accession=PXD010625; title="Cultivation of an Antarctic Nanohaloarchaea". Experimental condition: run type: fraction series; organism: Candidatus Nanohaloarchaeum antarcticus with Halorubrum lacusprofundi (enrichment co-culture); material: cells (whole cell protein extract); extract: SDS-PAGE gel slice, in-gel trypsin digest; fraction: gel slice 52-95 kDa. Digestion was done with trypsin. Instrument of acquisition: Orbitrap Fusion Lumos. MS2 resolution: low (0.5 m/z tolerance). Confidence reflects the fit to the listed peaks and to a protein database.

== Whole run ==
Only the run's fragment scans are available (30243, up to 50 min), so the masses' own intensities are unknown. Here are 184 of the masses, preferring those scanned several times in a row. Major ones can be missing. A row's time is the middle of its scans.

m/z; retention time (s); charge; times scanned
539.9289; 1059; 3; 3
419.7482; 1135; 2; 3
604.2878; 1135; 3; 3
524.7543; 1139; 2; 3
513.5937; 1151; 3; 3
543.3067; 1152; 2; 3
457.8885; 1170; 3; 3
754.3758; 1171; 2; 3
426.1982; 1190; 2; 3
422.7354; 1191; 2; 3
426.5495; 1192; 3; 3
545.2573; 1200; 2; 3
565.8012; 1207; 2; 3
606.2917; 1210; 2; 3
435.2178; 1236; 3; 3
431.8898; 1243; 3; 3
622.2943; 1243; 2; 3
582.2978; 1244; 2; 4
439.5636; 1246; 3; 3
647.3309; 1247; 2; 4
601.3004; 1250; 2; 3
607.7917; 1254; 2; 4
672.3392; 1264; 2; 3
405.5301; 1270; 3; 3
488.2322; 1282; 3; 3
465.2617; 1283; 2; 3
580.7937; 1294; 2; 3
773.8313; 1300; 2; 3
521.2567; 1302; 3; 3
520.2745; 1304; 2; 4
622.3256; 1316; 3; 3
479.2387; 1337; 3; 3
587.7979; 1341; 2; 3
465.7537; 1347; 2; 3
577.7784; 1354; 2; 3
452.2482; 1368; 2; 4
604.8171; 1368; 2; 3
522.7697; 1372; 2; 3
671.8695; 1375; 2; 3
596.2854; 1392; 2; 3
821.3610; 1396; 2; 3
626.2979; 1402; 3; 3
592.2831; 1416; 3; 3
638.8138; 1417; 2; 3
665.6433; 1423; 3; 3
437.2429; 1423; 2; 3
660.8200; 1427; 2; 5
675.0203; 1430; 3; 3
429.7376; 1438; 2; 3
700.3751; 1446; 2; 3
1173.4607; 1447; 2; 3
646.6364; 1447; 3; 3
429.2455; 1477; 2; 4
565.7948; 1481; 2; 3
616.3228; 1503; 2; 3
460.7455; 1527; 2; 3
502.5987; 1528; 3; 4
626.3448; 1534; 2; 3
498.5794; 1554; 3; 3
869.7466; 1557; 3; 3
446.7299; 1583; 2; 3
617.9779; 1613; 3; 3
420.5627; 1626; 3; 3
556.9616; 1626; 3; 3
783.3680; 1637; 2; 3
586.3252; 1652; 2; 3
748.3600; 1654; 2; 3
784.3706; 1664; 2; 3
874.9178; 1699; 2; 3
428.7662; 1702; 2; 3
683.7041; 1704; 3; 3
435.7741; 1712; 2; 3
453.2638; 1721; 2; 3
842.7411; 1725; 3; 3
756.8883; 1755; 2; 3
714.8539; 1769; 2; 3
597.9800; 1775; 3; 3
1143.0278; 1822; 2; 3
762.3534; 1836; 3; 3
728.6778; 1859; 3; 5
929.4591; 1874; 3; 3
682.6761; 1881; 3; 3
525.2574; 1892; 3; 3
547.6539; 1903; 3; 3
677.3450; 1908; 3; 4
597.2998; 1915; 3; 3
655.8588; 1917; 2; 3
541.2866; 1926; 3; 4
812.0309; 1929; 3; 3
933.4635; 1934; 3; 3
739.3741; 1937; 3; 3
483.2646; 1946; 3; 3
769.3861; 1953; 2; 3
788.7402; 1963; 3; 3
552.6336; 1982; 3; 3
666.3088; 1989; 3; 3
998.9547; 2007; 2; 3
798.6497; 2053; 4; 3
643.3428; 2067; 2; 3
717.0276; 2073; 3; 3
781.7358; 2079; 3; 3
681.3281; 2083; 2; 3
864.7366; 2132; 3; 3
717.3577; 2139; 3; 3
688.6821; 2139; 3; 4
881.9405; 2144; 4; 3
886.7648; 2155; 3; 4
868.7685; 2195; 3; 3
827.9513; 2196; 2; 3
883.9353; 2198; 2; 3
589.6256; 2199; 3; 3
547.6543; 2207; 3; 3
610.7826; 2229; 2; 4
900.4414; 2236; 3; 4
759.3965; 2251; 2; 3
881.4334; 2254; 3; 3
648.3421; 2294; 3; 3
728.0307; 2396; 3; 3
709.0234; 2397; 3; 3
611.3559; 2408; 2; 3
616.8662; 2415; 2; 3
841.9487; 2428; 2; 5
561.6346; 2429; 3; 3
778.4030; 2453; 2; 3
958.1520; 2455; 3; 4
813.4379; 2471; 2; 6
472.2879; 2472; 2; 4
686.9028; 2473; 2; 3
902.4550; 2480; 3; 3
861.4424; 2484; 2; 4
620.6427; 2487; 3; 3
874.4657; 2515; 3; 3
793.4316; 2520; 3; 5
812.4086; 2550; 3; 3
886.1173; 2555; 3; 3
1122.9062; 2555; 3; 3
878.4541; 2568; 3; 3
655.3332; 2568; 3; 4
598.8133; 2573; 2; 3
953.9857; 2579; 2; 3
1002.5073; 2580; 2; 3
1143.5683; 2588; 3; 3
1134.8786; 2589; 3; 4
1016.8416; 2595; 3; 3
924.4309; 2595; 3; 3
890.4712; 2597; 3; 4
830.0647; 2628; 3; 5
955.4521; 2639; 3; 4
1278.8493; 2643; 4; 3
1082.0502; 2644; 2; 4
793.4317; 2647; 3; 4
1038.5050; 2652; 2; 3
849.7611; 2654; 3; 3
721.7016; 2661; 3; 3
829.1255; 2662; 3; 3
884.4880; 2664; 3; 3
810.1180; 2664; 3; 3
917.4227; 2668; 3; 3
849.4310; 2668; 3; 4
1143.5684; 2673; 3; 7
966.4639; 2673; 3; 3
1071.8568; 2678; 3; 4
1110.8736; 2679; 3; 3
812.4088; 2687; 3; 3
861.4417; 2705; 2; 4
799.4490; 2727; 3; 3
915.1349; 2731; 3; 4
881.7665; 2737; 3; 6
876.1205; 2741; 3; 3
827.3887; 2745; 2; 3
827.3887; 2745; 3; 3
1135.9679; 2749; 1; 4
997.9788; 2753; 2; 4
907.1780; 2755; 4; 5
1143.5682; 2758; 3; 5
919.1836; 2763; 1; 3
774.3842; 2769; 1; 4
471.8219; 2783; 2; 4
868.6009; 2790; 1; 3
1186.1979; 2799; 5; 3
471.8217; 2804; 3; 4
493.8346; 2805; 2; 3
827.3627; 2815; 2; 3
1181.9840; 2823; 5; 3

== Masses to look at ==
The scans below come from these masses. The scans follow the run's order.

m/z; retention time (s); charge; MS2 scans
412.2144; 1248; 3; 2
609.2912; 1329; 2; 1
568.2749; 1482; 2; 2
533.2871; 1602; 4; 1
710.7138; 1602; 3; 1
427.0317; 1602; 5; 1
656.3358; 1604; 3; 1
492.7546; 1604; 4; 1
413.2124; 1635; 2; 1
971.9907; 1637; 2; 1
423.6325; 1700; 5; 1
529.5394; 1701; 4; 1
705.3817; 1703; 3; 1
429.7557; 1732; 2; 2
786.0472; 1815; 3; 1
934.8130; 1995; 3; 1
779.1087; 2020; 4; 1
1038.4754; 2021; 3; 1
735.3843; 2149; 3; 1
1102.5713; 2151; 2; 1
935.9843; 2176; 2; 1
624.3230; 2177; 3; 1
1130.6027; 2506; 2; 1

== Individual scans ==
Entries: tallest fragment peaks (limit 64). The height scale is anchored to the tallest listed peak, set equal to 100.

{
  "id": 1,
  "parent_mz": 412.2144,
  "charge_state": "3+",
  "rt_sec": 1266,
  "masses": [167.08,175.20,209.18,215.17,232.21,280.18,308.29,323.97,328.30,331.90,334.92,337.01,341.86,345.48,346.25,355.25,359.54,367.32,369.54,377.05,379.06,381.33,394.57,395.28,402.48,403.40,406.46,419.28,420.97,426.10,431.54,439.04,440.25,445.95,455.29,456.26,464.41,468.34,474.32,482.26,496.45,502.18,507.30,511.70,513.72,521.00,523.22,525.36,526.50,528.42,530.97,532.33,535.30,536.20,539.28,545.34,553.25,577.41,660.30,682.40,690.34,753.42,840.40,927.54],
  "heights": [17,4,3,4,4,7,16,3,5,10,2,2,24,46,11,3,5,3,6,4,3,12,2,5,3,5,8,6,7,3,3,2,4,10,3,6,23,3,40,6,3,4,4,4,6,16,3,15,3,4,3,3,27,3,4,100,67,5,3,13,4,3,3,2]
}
What it could be:
  HASEKHAAAAGGK [0.99]
Identified fragments:
167.08: y4++
209.18: b2+
341.86: y8++
345.48: b6++
381.33: b7++
403.40: y5+
474.32: y6+
525.36: a5+
535.30: b5-H2O+
536.20: b5-H2O+ isotope
545.34: y7+
553.25: b5+
682.40: y8+
690.34: b6+

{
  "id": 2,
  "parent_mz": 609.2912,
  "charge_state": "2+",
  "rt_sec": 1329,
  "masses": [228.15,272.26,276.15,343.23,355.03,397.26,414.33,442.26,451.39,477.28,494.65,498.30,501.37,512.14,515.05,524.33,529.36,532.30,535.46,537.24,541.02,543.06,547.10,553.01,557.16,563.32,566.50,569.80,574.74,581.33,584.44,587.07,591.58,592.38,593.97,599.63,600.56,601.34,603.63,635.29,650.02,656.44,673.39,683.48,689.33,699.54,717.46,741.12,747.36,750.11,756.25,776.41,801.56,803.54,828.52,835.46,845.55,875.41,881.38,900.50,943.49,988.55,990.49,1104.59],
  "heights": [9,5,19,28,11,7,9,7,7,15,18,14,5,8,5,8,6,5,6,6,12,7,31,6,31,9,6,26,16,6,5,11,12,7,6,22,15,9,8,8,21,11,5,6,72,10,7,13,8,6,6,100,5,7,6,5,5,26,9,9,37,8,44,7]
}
What it could be:
  LNDVSPDGASSR [0.98]
Identified fragments:
228.15: b2+
343.23: b3+
414.33: a4+
442.26: b4+
477.28: y5+
501.37: a5+
529.36: b5+
689.33: y7+
776.41: y8+
875.41: y9+
990.49: y10+
1104.59: y11+

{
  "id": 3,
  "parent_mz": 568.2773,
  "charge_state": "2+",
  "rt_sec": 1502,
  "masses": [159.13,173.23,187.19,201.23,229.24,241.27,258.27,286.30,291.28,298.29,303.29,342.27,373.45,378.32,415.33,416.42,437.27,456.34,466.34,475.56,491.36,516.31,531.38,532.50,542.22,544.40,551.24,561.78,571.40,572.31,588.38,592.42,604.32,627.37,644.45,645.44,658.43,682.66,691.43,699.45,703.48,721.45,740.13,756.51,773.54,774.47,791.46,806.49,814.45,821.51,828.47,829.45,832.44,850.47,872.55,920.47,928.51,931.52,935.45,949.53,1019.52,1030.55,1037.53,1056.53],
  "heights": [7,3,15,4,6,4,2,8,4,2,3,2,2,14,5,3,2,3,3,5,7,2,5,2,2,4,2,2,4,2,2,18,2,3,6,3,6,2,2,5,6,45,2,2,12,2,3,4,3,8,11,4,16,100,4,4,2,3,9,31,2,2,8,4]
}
What it could be:
  DAVEETISSGK [0.99]
Identified fragments:
159.13: a2+
187.19: b2+
258.27: a3+
286.30: b3+
291.28: y3+
378.32: y4+
415.33: b4+
491.36: y5+
516.31: a5+
544.40: b5+
592.42: y6+
627.37: b6-H2O+
703.48: y7-H2O+
721.45: y7+
828.47: b8-NH3+
829.45: b8-NH3+ isotope
832.44: y8-H2O+
850.47: y8+
931.52: y9-H2O+
949.53: y9+

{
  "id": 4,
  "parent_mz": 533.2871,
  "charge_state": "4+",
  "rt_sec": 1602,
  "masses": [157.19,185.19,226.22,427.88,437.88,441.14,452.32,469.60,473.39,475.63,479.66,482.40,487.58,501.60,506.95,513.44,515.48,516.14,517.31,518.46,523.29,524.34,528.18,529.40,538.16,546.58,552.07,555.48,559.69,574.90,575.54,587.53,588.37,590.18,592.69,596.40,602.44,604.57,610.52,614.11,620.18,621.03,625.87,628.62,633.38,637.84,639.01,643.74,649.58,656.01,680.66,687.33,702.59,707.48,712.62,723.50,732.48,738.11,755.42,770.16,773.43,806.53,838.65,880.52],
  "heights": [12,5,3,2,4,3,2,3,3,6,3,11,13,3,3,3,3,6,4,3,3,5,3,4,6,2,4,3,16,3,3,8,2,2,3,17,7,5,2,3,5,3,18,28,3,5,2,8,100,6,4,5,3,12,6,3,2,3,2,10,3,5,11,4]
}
What it could be:
  AIAAQHDLHATFM(+15.99)PKPIPR [0.99]
Identified fragments:
157.19: a2+ or y1-H2O+
185.19: b2+
482.40: y4+
552.07: y9++
559.69: y14+++
587.53: y10++
596.40: y15-H2O+++ or y15-NH3+++
610.52: y5+
625.87: y16+++
643.74: y17-H2O+++ or y17-NH3+++
649.58: y17+++
656.01: y11++
707.48: y6+ or b7+
770.16: y13++
838.65: y14++

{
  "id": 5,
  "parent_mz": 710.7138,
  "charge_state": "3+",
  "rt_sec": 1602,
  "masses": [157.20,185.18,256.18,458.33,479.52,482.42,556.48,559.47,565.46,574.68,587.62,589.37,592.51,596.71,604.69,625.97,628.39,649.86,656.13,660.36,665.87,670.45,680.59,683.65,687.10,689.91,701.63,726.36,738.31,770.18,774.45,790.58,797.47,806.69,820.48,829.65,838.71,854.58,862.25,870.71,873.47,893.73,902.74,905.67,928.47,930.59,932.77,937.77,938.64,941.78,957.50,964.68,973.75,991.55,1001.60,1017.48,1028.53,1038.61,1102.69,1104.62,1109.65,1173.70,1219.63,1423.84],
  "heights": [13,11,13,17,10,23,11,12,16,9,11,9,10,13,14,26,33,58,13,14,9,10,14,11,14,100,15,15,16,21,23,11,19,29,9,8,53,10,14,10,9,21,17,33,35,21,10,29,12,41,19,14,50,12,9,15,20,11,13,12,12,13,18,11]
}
Same neutral mass as scan 4, at another charge and at about the same time. Shared peaks include scan 4's b2+, y4+, y10++, y11++, y13++, y14++, y14+++ and y16+++.
What it could be:
  AIAAQHDLHATFM(+15.99)PKPIPR [0.99]
Identified fragments:
157.20: a2+ or y1-H2O+
185.18: b2+
256.18: b3+
479.52: b9++
482.42: y4+
556.48: b11-H2O++
559.47: y14+++
565.46: b11++
587.62: y10++
592.51: b6+ or y5-H2O+
625.97: y16+++
656.13: y11++
770.18: y13++
820.48: b8+
838.71: y14++
854.58: y7+
873.47: b16++
902.74: y15++
957.50: b9+
964.68: y17-H2O++
973.75: y17++
1001.60: y8+
1028.53: b10+
1102.69: y9+
1173.70: y10+
1423.84: y12+

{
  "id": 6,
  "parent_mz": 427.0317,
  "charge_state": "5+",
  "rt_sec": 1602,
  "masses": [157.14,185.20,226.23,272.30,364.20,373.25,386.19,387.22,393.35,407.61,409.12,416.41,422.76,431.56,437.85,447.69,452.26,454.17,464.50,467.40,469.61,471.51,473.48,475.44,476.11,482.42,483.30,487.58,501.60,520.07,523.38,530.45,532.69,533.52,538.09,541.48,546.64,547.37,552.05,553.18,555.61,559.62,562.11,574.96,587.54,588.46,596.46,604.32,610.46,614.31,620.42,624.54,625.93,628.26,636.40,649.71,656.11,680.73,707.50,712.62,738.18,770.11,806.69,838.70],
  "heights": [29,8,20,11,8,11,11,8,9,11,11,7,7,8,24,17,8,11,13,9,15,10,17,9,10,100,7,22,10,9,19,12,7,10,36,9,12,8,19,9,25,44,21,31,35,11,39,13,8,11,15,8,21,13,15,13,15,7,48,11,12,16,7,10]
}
What it could be:
  AIAAQHDLHATFM(+15.99)PKPIPR as its M+1 isotope [0.98]
Identified fragments:
157.14: a2+ or y1-H2O+
185.20: b2+
272.30: y2+
482.42: y4+
483.30: y4+ isotope
552.05: y9++
559.62: y14+++
587.54: y10++
610.46: y5+
656.11: y11++
707.50: y6+ or b7+
712.62: b13++ or y12++
770.11: y13++
838.70: y14++

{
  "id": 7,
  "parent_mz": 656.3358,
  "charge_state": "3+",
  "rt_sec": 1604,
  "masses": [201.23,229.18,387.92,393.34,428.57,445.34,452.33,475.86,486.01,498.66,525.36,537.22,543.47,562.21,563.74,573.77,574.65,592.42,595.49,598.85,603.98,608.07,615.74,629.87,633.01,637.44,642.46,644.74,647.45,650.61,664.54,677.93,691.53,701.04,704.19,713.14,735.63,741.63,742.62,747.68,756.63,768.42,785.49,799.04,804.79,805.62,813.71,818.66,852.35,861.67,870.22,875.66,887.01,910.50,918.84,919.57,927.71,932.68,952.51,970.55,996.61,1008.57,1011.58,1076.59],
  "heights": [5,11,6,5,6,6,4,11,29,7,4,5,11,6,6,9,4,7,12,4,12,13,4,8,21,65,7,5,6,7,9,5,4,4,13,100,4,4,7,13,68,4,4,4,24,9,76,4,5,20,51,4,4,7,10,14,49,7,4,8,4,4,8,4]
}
What it could be:
  LDLNSPIEDGKPQDNRR [0.99]
Identified fragments:
201.23: a2+
229.18: b2+
445.34: y3+
475.86: y12+++
486.01: y8++
525.36: b5-H2O+
543.47: y9++ or b5+
608.07: y10++
664.54: y11++
704.19: y12-H2O++ or b13++
713.14: y12++
747.68: y13-H2O++
756.63: y13++
768.42: y6-NH3+
785.49: y6+
804.79: y14-H2O++ or y14-NH3++
813.71: y14++
870.22: y15++
918.84: y16-H2O++ or y16-NH3++
927.71: y16++
970.55: y8+

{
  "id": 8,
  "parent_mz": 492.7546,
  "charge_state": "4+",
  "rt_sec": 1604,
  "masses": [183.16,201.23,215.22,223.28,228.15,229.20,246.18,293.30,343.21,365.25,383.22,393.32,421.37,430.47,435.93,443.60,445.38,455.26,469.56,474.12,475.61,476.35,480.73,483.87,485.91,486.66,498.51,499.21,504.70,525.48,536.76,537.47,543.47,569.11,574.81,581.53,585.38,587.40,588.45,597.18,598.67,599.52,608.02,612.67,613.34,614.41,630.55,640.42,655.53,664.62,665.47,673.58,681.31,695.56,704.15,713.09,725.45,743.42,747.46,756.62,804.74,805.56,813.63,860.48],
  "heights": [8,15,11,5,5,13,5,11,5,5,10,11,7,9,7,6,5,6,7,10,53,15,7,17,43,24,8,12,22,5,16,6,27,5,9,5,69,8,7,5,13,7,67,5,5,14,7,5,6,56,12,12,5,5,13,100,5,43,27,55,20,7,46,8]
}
What it could be:
  LDLNSPIEDGKPQDNRR as its M+1 isotope [0.99]
Identified fragments:
201.23: a2+
229.20: b2+
393.32: y6++
445.38: y3+
475.61: y12+++
485.91: y8++
499.21: b9++
504.70: y13+++
543.47: y9++ or b5+
598.67: b16+++ or y10-H2O++
608.02: y10++
664.62: y11++
713.09: y12++
747.46: y13-H2O++
756.62: y13++
813.63: y14++

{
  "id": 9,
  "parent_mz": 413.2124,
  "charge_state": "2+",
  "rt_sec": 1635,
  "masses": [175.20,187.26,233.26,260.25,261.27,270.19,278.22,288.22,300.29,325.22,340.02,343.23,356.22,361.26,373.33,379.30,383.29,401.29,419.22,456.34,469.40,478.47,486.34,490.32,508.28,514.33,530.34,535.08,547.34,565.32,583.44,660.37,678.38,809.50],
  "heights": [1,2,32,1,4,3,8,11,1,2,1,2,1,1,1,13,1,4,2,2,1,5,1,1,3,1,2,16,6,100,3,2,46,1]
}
What it could be:
  FLGETMK [0.99]
Identified fragments:
233.26: a2+
278.22: y2+
379.30: y3+
508.28: y4+
547.34: y5-H2O+
565.32: y5+
660.37: y6-H2O+
678.38: y6+

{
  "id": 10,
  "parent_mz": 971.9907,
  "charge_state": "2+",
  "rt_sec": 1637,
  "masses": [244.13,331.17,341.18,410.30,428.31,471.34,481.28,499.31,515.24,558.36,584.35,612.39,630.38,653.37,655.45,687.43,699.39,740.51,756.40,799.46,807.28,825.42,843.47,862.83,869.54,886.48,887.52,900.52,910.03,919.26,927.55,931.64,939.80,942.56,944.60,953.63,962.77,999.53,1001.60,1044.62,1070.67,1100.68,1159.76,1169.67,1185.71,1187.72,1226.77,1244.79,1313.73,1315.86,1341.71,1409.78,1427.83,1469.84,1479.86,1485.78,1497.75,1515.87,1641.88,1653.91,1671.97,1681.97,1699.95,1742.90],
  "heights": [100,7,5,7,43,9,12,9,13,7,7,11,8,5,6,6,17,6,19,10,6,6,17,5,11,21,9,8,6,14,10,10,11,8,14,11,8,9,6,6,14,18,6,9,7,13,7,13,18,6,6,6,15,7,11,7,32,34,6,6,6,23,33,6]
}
What it could be:
  SITGSALKEGGVSGPSSPSPQ [0.99]
Identified fragments:
244.13: y2+
331.17: y3+
341.18: b4-H2O+
410.30: y4-H2O+
428.31: y4+
499.31: b6-H2O+
515.24: y5+
584.35: y6-H2O+
612.39: b7-H2O+
630.38: b7+
699.39: y7+
740.51: b8-H2O+
756.40: y8+
825.42: y9-H2O+
843.47: y9+
869.54: b9-H2O+
927.55: b10-NH3+
942.56: y10+
944.60: b10+
999.53: y11+
1001.60: b11+
1100.68: b12+
1159.76: a13+
1169.67: b13-H2O+
1185.71: y13+
1187.72: b13+
1226.77: b14-H2O+
1244.79: b14+
1313.73: y14+
1341.71: b15+
1409.78: y15-NH3+
1479.86: y16-H2O+
1497.75: y16+
1515.87: b17+
1641.88: y18+
1671.97: a19+
1681.97: b19-H2O+
1699.95: b19+
1742.90: y19+

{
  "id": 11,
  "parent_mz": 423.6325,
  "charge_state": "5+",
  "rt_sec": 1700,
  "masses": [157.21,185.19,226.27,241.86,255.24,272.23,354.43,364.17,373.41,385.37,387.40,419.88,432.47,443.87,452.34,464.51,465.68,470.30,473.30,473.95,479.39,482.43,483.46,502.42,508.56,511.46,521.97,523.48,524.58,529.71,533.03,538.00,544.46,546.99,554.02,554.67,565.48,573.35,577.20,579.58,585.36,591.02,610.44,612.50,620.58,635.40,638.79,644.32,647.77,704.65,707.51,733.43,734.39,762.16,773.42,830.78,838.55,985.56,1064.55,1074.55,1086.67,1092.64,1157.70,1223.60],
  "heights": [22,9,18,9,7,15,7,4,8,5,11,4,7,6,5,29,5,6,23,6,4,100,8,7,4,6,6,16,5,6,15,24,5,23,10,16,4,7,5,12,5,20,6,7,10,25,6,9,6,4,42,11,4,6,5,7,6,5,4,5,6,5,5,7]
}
Compared with scan 4, this peptide measures about 15.99 Da lighter. Shared peaks include that scan's b2+, y4+ and y5+. Shifted by that mass, divided by the ion's charge: scan 4's y10++ to 579.58, y13++ to 762.16, y14+++ to 554.02, y16+++ to 620.58, y17+++ to 644.32.
What it could be:
  AIAAQHDLHATFMPKPIPR [0.99]
Identified fragments:
157.21: a2+ or y1-H2O+
185.19: b2+
241.86: y4++
255.24: y2-NH3+
272.23: y2+
385.37: y3+
479.39: b9++
482.43: y4+
483.46: y4+ isotope
554.02: y14+++
565.48: b11++
579.58: y10++
591.02: y15-H2O+++ or y15-NH3+++
610.44: y5+
620.58: y16+++
644.32: y17+++
707.51: y6+
762.16: y13++
838.55: y7+
985.56: y8+
1086.67: y9+
1157.70: y10+

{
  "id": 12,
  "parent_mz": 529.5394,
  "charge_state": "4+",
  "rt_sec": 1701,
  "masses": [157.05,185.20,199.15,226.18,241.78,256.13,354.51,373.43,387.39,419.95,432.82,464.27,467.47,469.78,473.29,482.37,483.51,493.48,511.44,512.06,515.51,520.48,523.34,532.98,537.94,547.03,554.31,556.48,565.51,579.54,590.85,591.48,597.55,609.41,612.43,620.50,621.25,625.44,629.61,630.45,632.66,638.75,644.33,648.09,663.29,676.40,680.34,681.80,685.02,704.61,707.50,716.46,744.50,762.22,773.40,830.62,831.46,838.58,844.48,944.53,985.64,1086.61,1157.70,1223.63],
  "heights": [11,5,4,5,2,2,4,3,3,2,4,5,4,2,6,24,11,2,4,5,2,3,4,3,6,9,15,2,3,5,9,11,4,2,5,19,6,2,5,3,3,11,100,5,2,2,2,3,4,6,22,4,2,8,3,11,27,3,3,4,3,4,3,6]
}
What it could be:
  AIAAQHDLHATFMPKPIPR as its M+1 isotope [0.98]
Identified fragments:
157.05: a2+ or y1-H2O+
185.20: b2+
256.13: b3+
482.37: y4+
554.31: y14+++
565.51: b11++
579.54: y10++
590.85: y15-H2O+++
620.50: y16+++
644.33: y17+++
648.09: y11++
707.50: y6+ or b7+
762.22: y13++
830.62: y14++
838.58: y7+
985.64: y8+
1086.61: y9+
1157.70: y10+

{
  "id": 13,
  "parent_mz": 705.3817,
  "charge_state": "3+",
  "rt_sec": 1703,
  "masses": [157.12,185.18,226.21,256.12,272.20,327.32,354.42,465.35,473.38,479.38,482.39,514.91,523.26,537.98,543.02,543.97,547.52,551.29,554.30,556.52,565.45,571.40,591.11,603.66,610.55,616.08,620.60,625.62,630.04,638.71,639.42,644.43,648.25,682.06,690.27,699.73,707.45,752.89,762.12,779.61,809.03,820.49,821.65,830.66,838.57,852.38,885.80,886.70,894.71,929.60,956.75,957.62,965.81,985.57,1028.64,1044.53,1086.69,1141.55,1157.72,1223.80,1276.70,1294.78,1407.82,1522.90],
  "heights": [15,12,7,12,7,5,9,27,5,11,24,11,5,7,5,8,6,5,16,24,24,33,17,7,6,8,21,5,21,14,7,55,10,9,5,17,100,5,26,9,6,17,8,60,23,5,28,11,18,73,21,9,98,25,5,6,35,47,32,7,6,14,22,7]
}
Same neutral mass as scan 11, in a different charge state and at about the same time. Shared peaks include that scan's y7+, y8+, y9+, y10+, y13++, y14+++, y16+++ and y17+++.
What it could be:
  AIAAQHDLHATFMPKPIPR [0.99]
Identified fragments:
157.12: a2+ or y1-H2O+
185.18: b2+
256.12: b3+
272.20: y2+
327.32: b4+
354.42: b7++ or y6++
465.35: y4-NH3+
479.38: b9++
482.39: y4+
514.91: b10++
543.97: y9++
554.30: y14+++
556.52: b11-H2O++
565.45: b11++
610.55: y5+
620.60: y16+++
630.04: b12-H2O++
644.43: y17+++
648.25: y11++
682.06: y18+++
699.73: p-H2O+++
707.45: b7+ or y6+
762.12: y13++
820.49: b8+
821.65: b8+ isotope
830.66: y14++
838.57: y7+
894.71: y15++
929.60: y16++ or a9+
956.75: y17-H2O++
965.81: y17++
985.57: y8+
1028.64: b10+
1086.69: y9+
1157.72: y10+
1276.70: b12+
1294.78: y11+
1407.82: y12+ or b13+
1522.90: y13+

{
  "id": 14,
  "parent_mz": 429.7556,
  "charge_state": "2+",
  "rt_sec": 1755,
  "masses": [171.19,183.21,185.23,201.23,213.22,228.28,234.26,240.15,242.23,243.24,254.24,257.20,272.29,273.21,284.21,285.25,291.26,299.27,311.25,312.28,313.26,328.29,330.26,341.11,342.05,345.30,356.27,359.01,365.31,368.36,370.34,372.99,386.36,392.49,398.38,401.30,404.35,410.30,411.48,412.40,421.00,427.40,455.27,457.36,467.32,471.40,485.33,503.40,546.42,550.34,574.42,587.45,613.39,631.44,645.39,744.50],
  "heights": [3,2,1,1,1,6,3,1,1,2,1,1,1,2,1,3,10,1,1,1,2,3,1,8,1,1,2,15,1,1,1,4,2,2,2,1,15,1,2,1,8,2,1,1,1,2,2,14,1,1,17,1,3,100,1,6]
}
What it could be:
  GGLGAVLGSK [0.99]
Identified fragments:
228.28: b3+
234.26: y2+
285.25: b4+
291.26: y3+
328.29: a5+
356.27: b5+
372.99: y8++
404.35: y4+
421.00: p-H2O++
485.33: y5-H2O+
503.40: y5+
574.42: y6+
613.39: y7-H2O+
631.44: y7+
744.50: y8+

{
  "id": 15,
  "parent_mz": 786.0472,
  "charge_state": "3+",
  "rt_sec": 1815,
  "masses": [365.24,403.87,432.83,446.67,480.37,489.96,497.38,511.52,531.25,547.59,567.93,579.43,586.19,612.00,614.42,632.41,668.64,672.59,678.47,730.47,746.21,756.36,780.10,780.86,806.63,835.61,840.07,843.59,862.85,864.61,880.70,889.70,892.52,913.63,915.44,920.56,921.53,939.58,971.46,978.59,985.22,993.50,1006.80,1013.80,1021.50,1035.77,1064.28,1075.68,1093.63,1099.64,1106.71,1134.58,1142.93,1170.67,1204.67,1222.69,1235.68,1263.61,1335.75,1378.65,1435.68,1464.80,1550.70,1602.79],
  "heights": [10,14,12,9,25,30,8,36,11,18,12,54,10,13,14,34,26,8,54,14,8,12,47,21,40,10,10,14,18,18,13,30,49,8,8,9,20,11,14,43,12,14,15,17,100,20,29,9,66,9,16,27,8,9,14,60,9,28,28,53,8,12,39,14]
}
What it could be:
  MGRGETPYELEDGDKVVFSAR [0.99]
Identified fragments:
365.24: b7++ or y10+++
403.87: y7++
480.37: y4+
489.96: y9++
511.52: b9++
531.25: b5+
547.59: y10++
567.93: b10++
579.43: y5+
612.00: y11++
614.42: b6-H2O+
632.41: b11++ or b6+
668.64: y12++
678.47: y6+
780.10: p-H2O+++
806.63: y7+
840.07: b15++
862.85: y15++
880.70: b16-H2O++
889.70: b16++
892.52: b8+
913.63: y16++
921.53: y8+
978.59: y9+
993.50: a9+
1006.80: y18++
1021.50: b9+
1075.68: y19-H2O++ or y10-H2O+
1093.63: y10+
1134.58: b10+
1204.67: y11-H2O+
1222.69: y11+
1263.61: b11+
1335.75: y12+
1378.65: b12+
1435.68: b13+
1464.80: y13+
1550.70: b14+

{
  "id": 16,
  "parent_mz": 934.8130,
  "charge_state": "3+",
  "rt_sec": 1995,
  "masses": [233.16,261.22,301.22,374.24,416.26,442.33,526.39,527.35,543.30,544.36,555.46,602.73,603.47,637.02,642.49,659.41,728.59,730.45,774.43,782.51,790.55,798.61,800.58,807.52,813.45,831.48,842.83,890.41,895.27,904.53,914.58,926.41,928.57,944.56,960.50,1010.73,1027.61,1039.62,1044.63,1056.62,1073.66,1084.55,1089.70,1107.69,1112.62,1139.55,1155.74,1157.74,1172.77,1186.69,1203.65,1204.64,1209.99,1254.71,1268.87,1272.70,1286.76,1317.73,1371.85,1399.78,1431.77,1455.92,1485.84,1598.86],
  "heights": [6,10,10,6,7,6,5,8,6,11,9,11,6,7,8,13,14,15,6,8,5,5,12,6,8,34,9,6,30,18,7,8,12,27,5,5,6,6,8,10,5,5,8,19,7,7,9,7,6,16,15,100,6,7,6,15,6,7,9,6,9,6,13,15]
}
What it could be:
  AKIELSSAQQTDVNLPYITADQN(+0.98)GPK [0.98]
Identified fragments:
301.22: y3+
416.26: y4+
442.33: b4+
526.39: y5-H2O+
527.35: y5-NH3+
544.36: y5+
555.46: b5+
637.02: b12++
642.49: b6+
659.41: y6+
730.45: y7+
782.51: b8-H2O+
800.58: b8+
813.45: y8-H2O+
831.48: y8+
928.57: b9+
944.56: y9+
1039.62: b10-NH3+
1056.62: b10+
1089.70: y10-H2O+
1107.69: y10+
1157.74: b11+
1186.69: y11-H2O+
1204.64: y11+
1254.71: b12-H2O+
1272.70: b12+
1317.73: y12+
1371.85: b13+
1431.77: y13+
1485.84: b14+
1598.86: b15+

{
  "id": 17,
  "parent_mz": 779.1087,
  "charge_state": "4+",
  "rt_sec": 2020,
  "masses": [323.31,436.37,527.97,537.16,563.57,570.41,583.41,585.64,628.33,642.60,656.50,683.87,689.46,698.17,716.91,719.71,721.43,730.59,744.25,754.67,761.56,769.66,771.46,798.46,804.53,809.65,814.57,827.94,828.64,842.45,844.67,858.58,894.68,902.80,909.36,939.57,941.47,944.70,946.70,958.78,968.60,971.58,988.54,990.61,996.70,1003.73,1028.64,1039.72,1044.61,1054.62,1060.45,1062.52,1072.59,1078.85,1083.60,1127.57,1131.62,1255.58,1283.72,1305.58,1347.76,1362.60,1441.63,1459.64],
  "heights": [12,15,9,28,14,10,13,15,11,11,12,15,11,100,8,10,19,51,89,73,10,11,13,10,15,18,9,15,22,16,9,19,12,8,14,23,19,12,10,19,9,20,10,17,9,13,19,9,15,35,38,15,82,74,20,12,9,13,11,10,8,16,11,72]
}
What it could be:
  GRGESAYHLTPPQIFPGGGEGYADHWQGE [0.99]
Identified fragments:
585.64: b11++
656.50: y5+
698.17: b13++
721.43: b7+
730.59: y14++
754.67: b14++
771.46: y6+
827.94: b15++
842.45: y7+
858.58: b8+
971.58: b9+
1054.62: b10-H2O+
1062.52: y9+
1072.59: b10+
1127.57: b22-H2O++
1305.58: y12+
1362.60: y13+
1459.64: y14+

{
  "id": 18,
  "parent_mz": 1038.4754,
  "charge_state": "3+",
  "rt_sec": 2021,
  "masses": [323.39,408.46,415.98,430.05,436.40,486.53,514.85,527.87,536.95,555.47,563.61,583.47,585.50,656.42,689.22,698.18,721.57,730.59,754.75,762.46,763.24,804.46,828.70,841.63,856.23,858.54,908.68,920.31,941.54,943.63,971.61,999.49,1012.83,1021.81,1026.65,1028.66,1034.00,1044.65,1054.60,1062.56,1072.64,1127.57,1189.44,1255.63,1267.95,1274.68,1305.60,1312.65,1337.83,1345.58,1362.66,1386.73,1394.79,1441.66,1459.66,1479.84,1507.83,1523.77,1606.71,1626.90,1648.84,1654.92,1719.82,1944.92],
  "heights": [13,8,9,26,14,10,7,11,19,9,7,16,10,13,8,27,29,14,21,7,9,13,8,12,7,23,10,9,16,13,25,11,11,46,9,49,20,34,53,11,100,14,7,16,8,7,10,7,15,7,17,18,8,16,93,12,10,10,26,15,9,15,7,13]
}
The same neutral mass as scan 17, at another charge and at about the same time. Shared peaks include scan 17's b11++, b14++, y5+, y9+, y12+, y13+, y14+ and y14++.
What it could be:
  GRGESAYHLTPPQIFPGGGEGYADHWQGE [0.90]
Identified fragments:
430.05: b8++
486.53: b9++
536.95: b10++
585.50: b11++
656.42: y5+
721.57: b7+ or y14-H2O++
730.59: y14++
754.75: b14++
858.54: b8+
943.63: a9+
971.61: b9+
1021.81: y19++
1026.65: b20++
1044.65: a10+
1054.60: b10-H2O+
1062.56: y9+
1072.64: b10+
1127.57: b22-H2O++
1305.60: y12+
1345.58: y13-NH3+
1362.66: y13+
1394.79: b13+
1441.66: y14-H2O+ or y27-H2O++
1459.66: y14+
1507.83: b14+
1606.71: y15+
1654.92: b15+
1719.82: y16+
1944.92: y18+

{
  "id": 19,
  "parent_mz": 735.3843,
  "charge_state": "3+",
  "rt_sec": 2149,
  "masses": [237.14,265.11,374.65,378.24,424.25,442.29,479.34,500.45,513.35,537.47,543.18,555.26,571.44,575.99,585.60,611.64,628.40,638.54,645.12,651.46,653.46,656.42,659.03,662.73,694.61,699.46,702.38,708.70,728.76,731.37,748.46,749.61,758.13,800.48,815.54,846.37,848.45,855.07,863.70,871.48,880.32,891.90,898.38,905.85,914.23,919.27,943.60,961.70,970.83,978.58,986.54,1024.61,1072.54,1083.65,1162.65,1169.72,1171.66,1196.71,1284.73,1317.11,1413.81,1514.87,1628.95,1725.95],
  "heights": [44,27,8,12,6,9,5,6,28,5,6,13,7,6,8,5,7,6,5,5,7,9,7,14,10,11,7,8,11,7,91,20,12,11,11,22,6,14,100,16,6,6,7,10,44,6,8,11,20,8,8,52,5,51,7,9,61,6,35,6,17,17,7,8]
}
What it could be:
  TYLTPNTELFYLPANKYR [0.99]
Identified fragments:
237.14: a2+
265.11: b2+
378.24: b3+
479.34: b4+
575.99: y14+++
651.46: y5+
731.37: y6-NH3+
748.46: y6+
749.61: y6+ isotope
758.13: y12++
863.70: y14++
914.23: y15++
961.70: y16-H2O++
970.83: y16++
1024.61: y8+
1162.65: b10-H2O+
1171.66: y9+
1284.73: y10+
1413.81: y11+
1514.87: y12+
1628.95: y13+
1725.95: y14+

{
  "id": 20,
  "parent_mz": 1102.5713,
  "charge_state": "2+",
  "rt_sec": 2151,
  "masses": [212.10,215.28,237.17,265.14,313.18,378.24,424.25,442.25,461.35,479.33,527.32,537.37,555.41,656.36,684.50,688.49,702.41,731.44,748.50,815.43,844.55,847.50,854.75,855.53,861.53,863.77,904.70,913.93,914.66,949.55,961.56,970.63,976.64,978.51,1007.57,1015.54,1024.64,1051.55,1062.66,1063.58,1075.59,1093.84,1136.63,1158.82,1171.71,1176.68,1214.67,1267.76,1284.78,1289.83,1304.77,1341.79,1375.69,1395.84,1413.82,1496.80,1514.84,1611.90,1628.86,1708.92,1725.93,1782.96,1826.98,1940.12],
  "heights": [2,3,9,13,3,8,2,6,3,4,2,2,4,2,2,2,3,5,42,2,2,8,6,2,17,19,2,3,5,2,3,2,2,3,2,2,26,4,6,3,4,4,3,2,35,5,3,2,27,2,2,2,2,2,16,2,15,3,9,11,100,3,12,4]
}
Same neutral mass as scan 19, at another charge and at about the same time. Recurring here: scan 19's y10+, y11+, y12+, y13+, y14+, y14++, y15++ and y16++.
What it could be:
  TYLTPNTELFYLPANKYR [0.99]
Identified fragments:
237.17: a2+
265.14: b2+
378.24: b3+
461.35: b4-H2O+
479.33: b4+
731.44: y6-NH3+
748.50: y6+
844.55: y7-NH3+
861.53: y7+
863.77: y14++
913.93: y15++
961.56: y16-H2O++
970.63: y16++
1007.57: y8-NH3+
1015.54: b9-H2O+
1024.64: y8+
1093.84: p-H2O++
1171.71: y9+
1267.76: y10-NH3+
1284.78: y10+
1395.84: y11-H2O+
1413.82: y11+
1496.80: y12-H2O+
1514.84: y12+
1611.90: y13-NH3+
1628.86: y13+
1708.92: y14-NH3+
1725.93: y14+
1826.98: y15+
1940.12: y16+

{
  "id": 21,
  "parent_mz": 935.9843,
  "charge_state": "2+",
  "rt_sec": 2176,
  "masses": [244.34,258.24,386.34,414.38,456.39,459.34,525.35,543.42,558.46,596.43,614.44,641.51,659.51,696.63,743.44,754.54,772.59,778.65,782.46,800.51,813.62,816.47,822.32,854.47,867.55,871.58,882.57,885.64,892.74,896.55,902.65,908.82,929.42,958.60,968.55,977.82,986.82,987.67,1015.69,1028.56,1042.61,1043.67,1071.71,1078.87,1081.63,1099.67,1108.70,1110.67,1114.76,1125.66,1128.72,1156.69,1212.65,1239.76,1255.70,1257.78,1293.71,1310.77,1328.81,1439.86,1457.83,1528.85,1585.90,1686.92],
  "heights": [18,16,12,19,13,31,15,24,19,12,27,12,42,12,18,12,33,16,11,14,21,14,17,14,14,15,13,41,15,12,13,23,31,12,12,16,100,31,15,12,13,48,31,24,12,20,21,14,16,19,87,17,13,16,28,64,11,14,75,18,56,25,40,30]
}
What it could be:
  SPTGAEAEGWLITVGGTPK [0.99]
Identified fragments:
244.34: y2+
258.24: a3+
386.34: a5+
414.38: b5+
459.34: y5+
525.35: b6-H2O+
543.42: b6+
558.46: y6+
596.43: b7-H2O+
614.44: b7+
641.51: y7-H2O+
659.51: y7+
743.44: b8+
754.54: y8-H2O+
772.59: y8+
782.46: b9-H2O+
800.51: b9+
885.64: y9+
892.74: y18++
968.55: b10-H2O+
1071.71: y10+
1081.63: b11-H2O+
1099.67: b11+
1128.72: y11+
1212.65: b12+
1239.76: y12-H2O+
1257.78: y12+
1310.77: y13-H2O+
1328.81: y13+
1439.86: y14-H2O+
1457.83: y14+
1528.85: y15+
1585.90: y16+
1686.92: y17+

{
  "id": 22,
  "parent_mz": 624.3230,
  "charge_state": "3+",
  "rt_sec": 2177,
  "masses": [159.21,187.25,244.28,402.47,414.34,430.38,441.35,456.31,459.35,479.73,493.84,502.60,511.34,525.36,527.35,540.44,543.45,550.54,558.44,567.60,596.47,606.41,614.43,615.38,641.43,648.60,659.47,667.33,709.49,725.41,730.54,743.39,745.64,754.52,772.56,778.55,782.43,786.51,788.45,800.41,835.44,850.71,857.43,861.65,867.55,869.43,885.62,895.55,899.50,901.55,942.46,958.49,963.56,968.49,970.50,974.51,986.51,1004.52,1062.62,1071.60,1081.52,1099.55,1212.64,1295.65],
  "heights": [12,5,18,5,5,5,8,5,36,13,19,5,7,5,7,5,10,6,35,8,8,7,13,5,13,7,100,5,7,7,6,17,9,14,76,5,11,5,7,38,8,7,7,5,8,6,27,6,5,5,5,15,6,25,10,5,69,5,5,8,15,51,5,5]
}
Same neutral mass as scan 21, in a different charge state and at about the same time. Shared peaks include that scan's b11+, b12+, y2+, y5+, y6+, y7+, y8+ and y9+.
What it could be:
  SPTGAEAEGWLITVGGTPK [0.98]
Identified fragments:
159.21: W immonium
244.28: y2+
414.34: b5+
441.35: y5-H2O+
459.35: y5+
493.84: b10++
525.36: b6-H2O+
527.35: y10-H2O++
540.44: y6-H2O+
543.45: b6+
550.54: b11++
558.44: y6+
614.43: b7+
615.38: b7+ isotope
641.43: y7-H2O+
648.60: b13-H2O++
659.47: y7+
725.41: b8-H2O+
743.39: b8+
754.52: y8-H2O+
772.56: y8+
782.43: b9-H2O+
800.41: b9+
885.62: y9+
958.49: a10+
968.49: b10-H2O+
986.51: b10+
1071.60: y10+ or a11+
1081.52: b11-H2O+
1099.55: b11+
1212.64: b12+

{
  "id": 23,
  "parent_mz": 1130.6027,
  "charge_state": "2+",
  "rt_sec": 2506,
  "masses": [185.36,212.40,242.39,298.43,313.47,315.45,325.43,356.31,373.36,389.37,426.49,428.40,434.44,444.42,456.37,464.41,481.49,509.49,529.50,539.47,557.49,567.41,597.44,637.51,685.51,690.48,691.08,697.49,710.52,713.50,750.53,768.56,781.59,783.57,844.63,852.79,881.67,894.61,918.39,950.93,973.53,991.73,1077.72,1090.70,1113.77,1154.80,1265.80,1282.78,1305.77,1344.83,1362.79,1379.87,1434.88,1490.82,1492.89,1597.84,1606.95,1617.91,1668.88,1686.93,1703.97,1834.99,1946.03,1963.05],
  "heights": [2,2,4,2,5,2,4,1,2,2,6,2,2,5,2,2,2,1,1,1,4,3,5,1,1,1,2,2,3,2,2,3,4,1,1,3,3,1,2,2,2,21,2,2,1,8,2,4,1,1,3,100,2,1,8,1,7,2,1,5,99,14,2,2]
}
What it could be:
  IAIQMPNLPQYPIAIYGAMR [0.99]
Identified fragments:
185.36: b2+
298.43: b3+
426.49: b4+
434.44: y4+
539.47: b5-H2O+
557.49: b5+
597.44: y5+
637.51: b6-NH3+
710.52: y6+
750.53: b7-H2O+
768.56: b7+
781.59: y7+
852.79: y15++
881.67: b8+
894.61: y8+
991.73: y9+
1154.80: y10+
1282.78: y11+
1362.79: y12-NH3+
1379.87: y12+
1492.89: y13+
1606.95: y14+
1686.93: y15-NH3+
1703.97: y15+
1834.99: y16+
1963.05: y17+

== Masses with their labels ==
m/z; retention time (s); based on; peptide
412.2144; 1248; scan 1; HASEKHAAAAGGK
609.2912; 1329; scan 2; LNDVSPDGASSR
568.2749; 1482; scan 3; DAVEETISSGK
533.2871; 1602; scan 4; AIAAQHDLHATFM(+15.99)PKPIPR
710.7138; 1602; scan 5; AIAAQHDLHATFM(+15.99)PKPIPR
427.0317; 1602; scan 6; AIAAQHDLHATFM(+15.99)PKPIPR as its M+1 isotope
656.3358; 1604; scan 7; LDLNSPIEDGKPQDNRR
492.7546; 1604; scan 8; LDLNSPIEDGKPQDNRR as its M+1 isotope
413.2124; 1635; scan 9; FLGETMK
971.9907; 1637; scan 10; SITGSALKEGGVSGPSSPSPQ
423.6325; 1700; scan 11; AIAAQHDLHATFMPKPIPR
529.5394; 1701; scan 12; AIAAQHDLHATFMPKPIPR as its M+1 isotope
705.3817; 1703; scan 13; AIAAQHDLHATFMPKPIPR
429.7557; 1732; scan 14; GGLGAVLGSK
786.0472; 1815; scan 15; MGRGETPYELEDGDKVVFSAR
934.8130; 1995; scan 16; AKIELSSAQQTDVNLPYITADQN(+0.98)GPK
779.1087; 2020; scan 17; GRGESAYHLTPPQIFPGGGEGYADHWQGE
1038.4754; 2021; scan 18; GRGESAYHLTPPQIFPGGGEGYADHWQGE
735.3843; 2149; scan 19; TYLTPNTELFYLPANKYR
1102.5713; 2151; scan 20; TYLTPNTELFYLPANKYR
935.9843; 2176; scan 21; SPTGAEAEGWLITVGGTPK
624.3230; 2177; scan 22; SPTGAEAEGWLITVGGTPK
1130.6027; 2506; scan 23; IAIQMPNLPQYPIAIYGAMR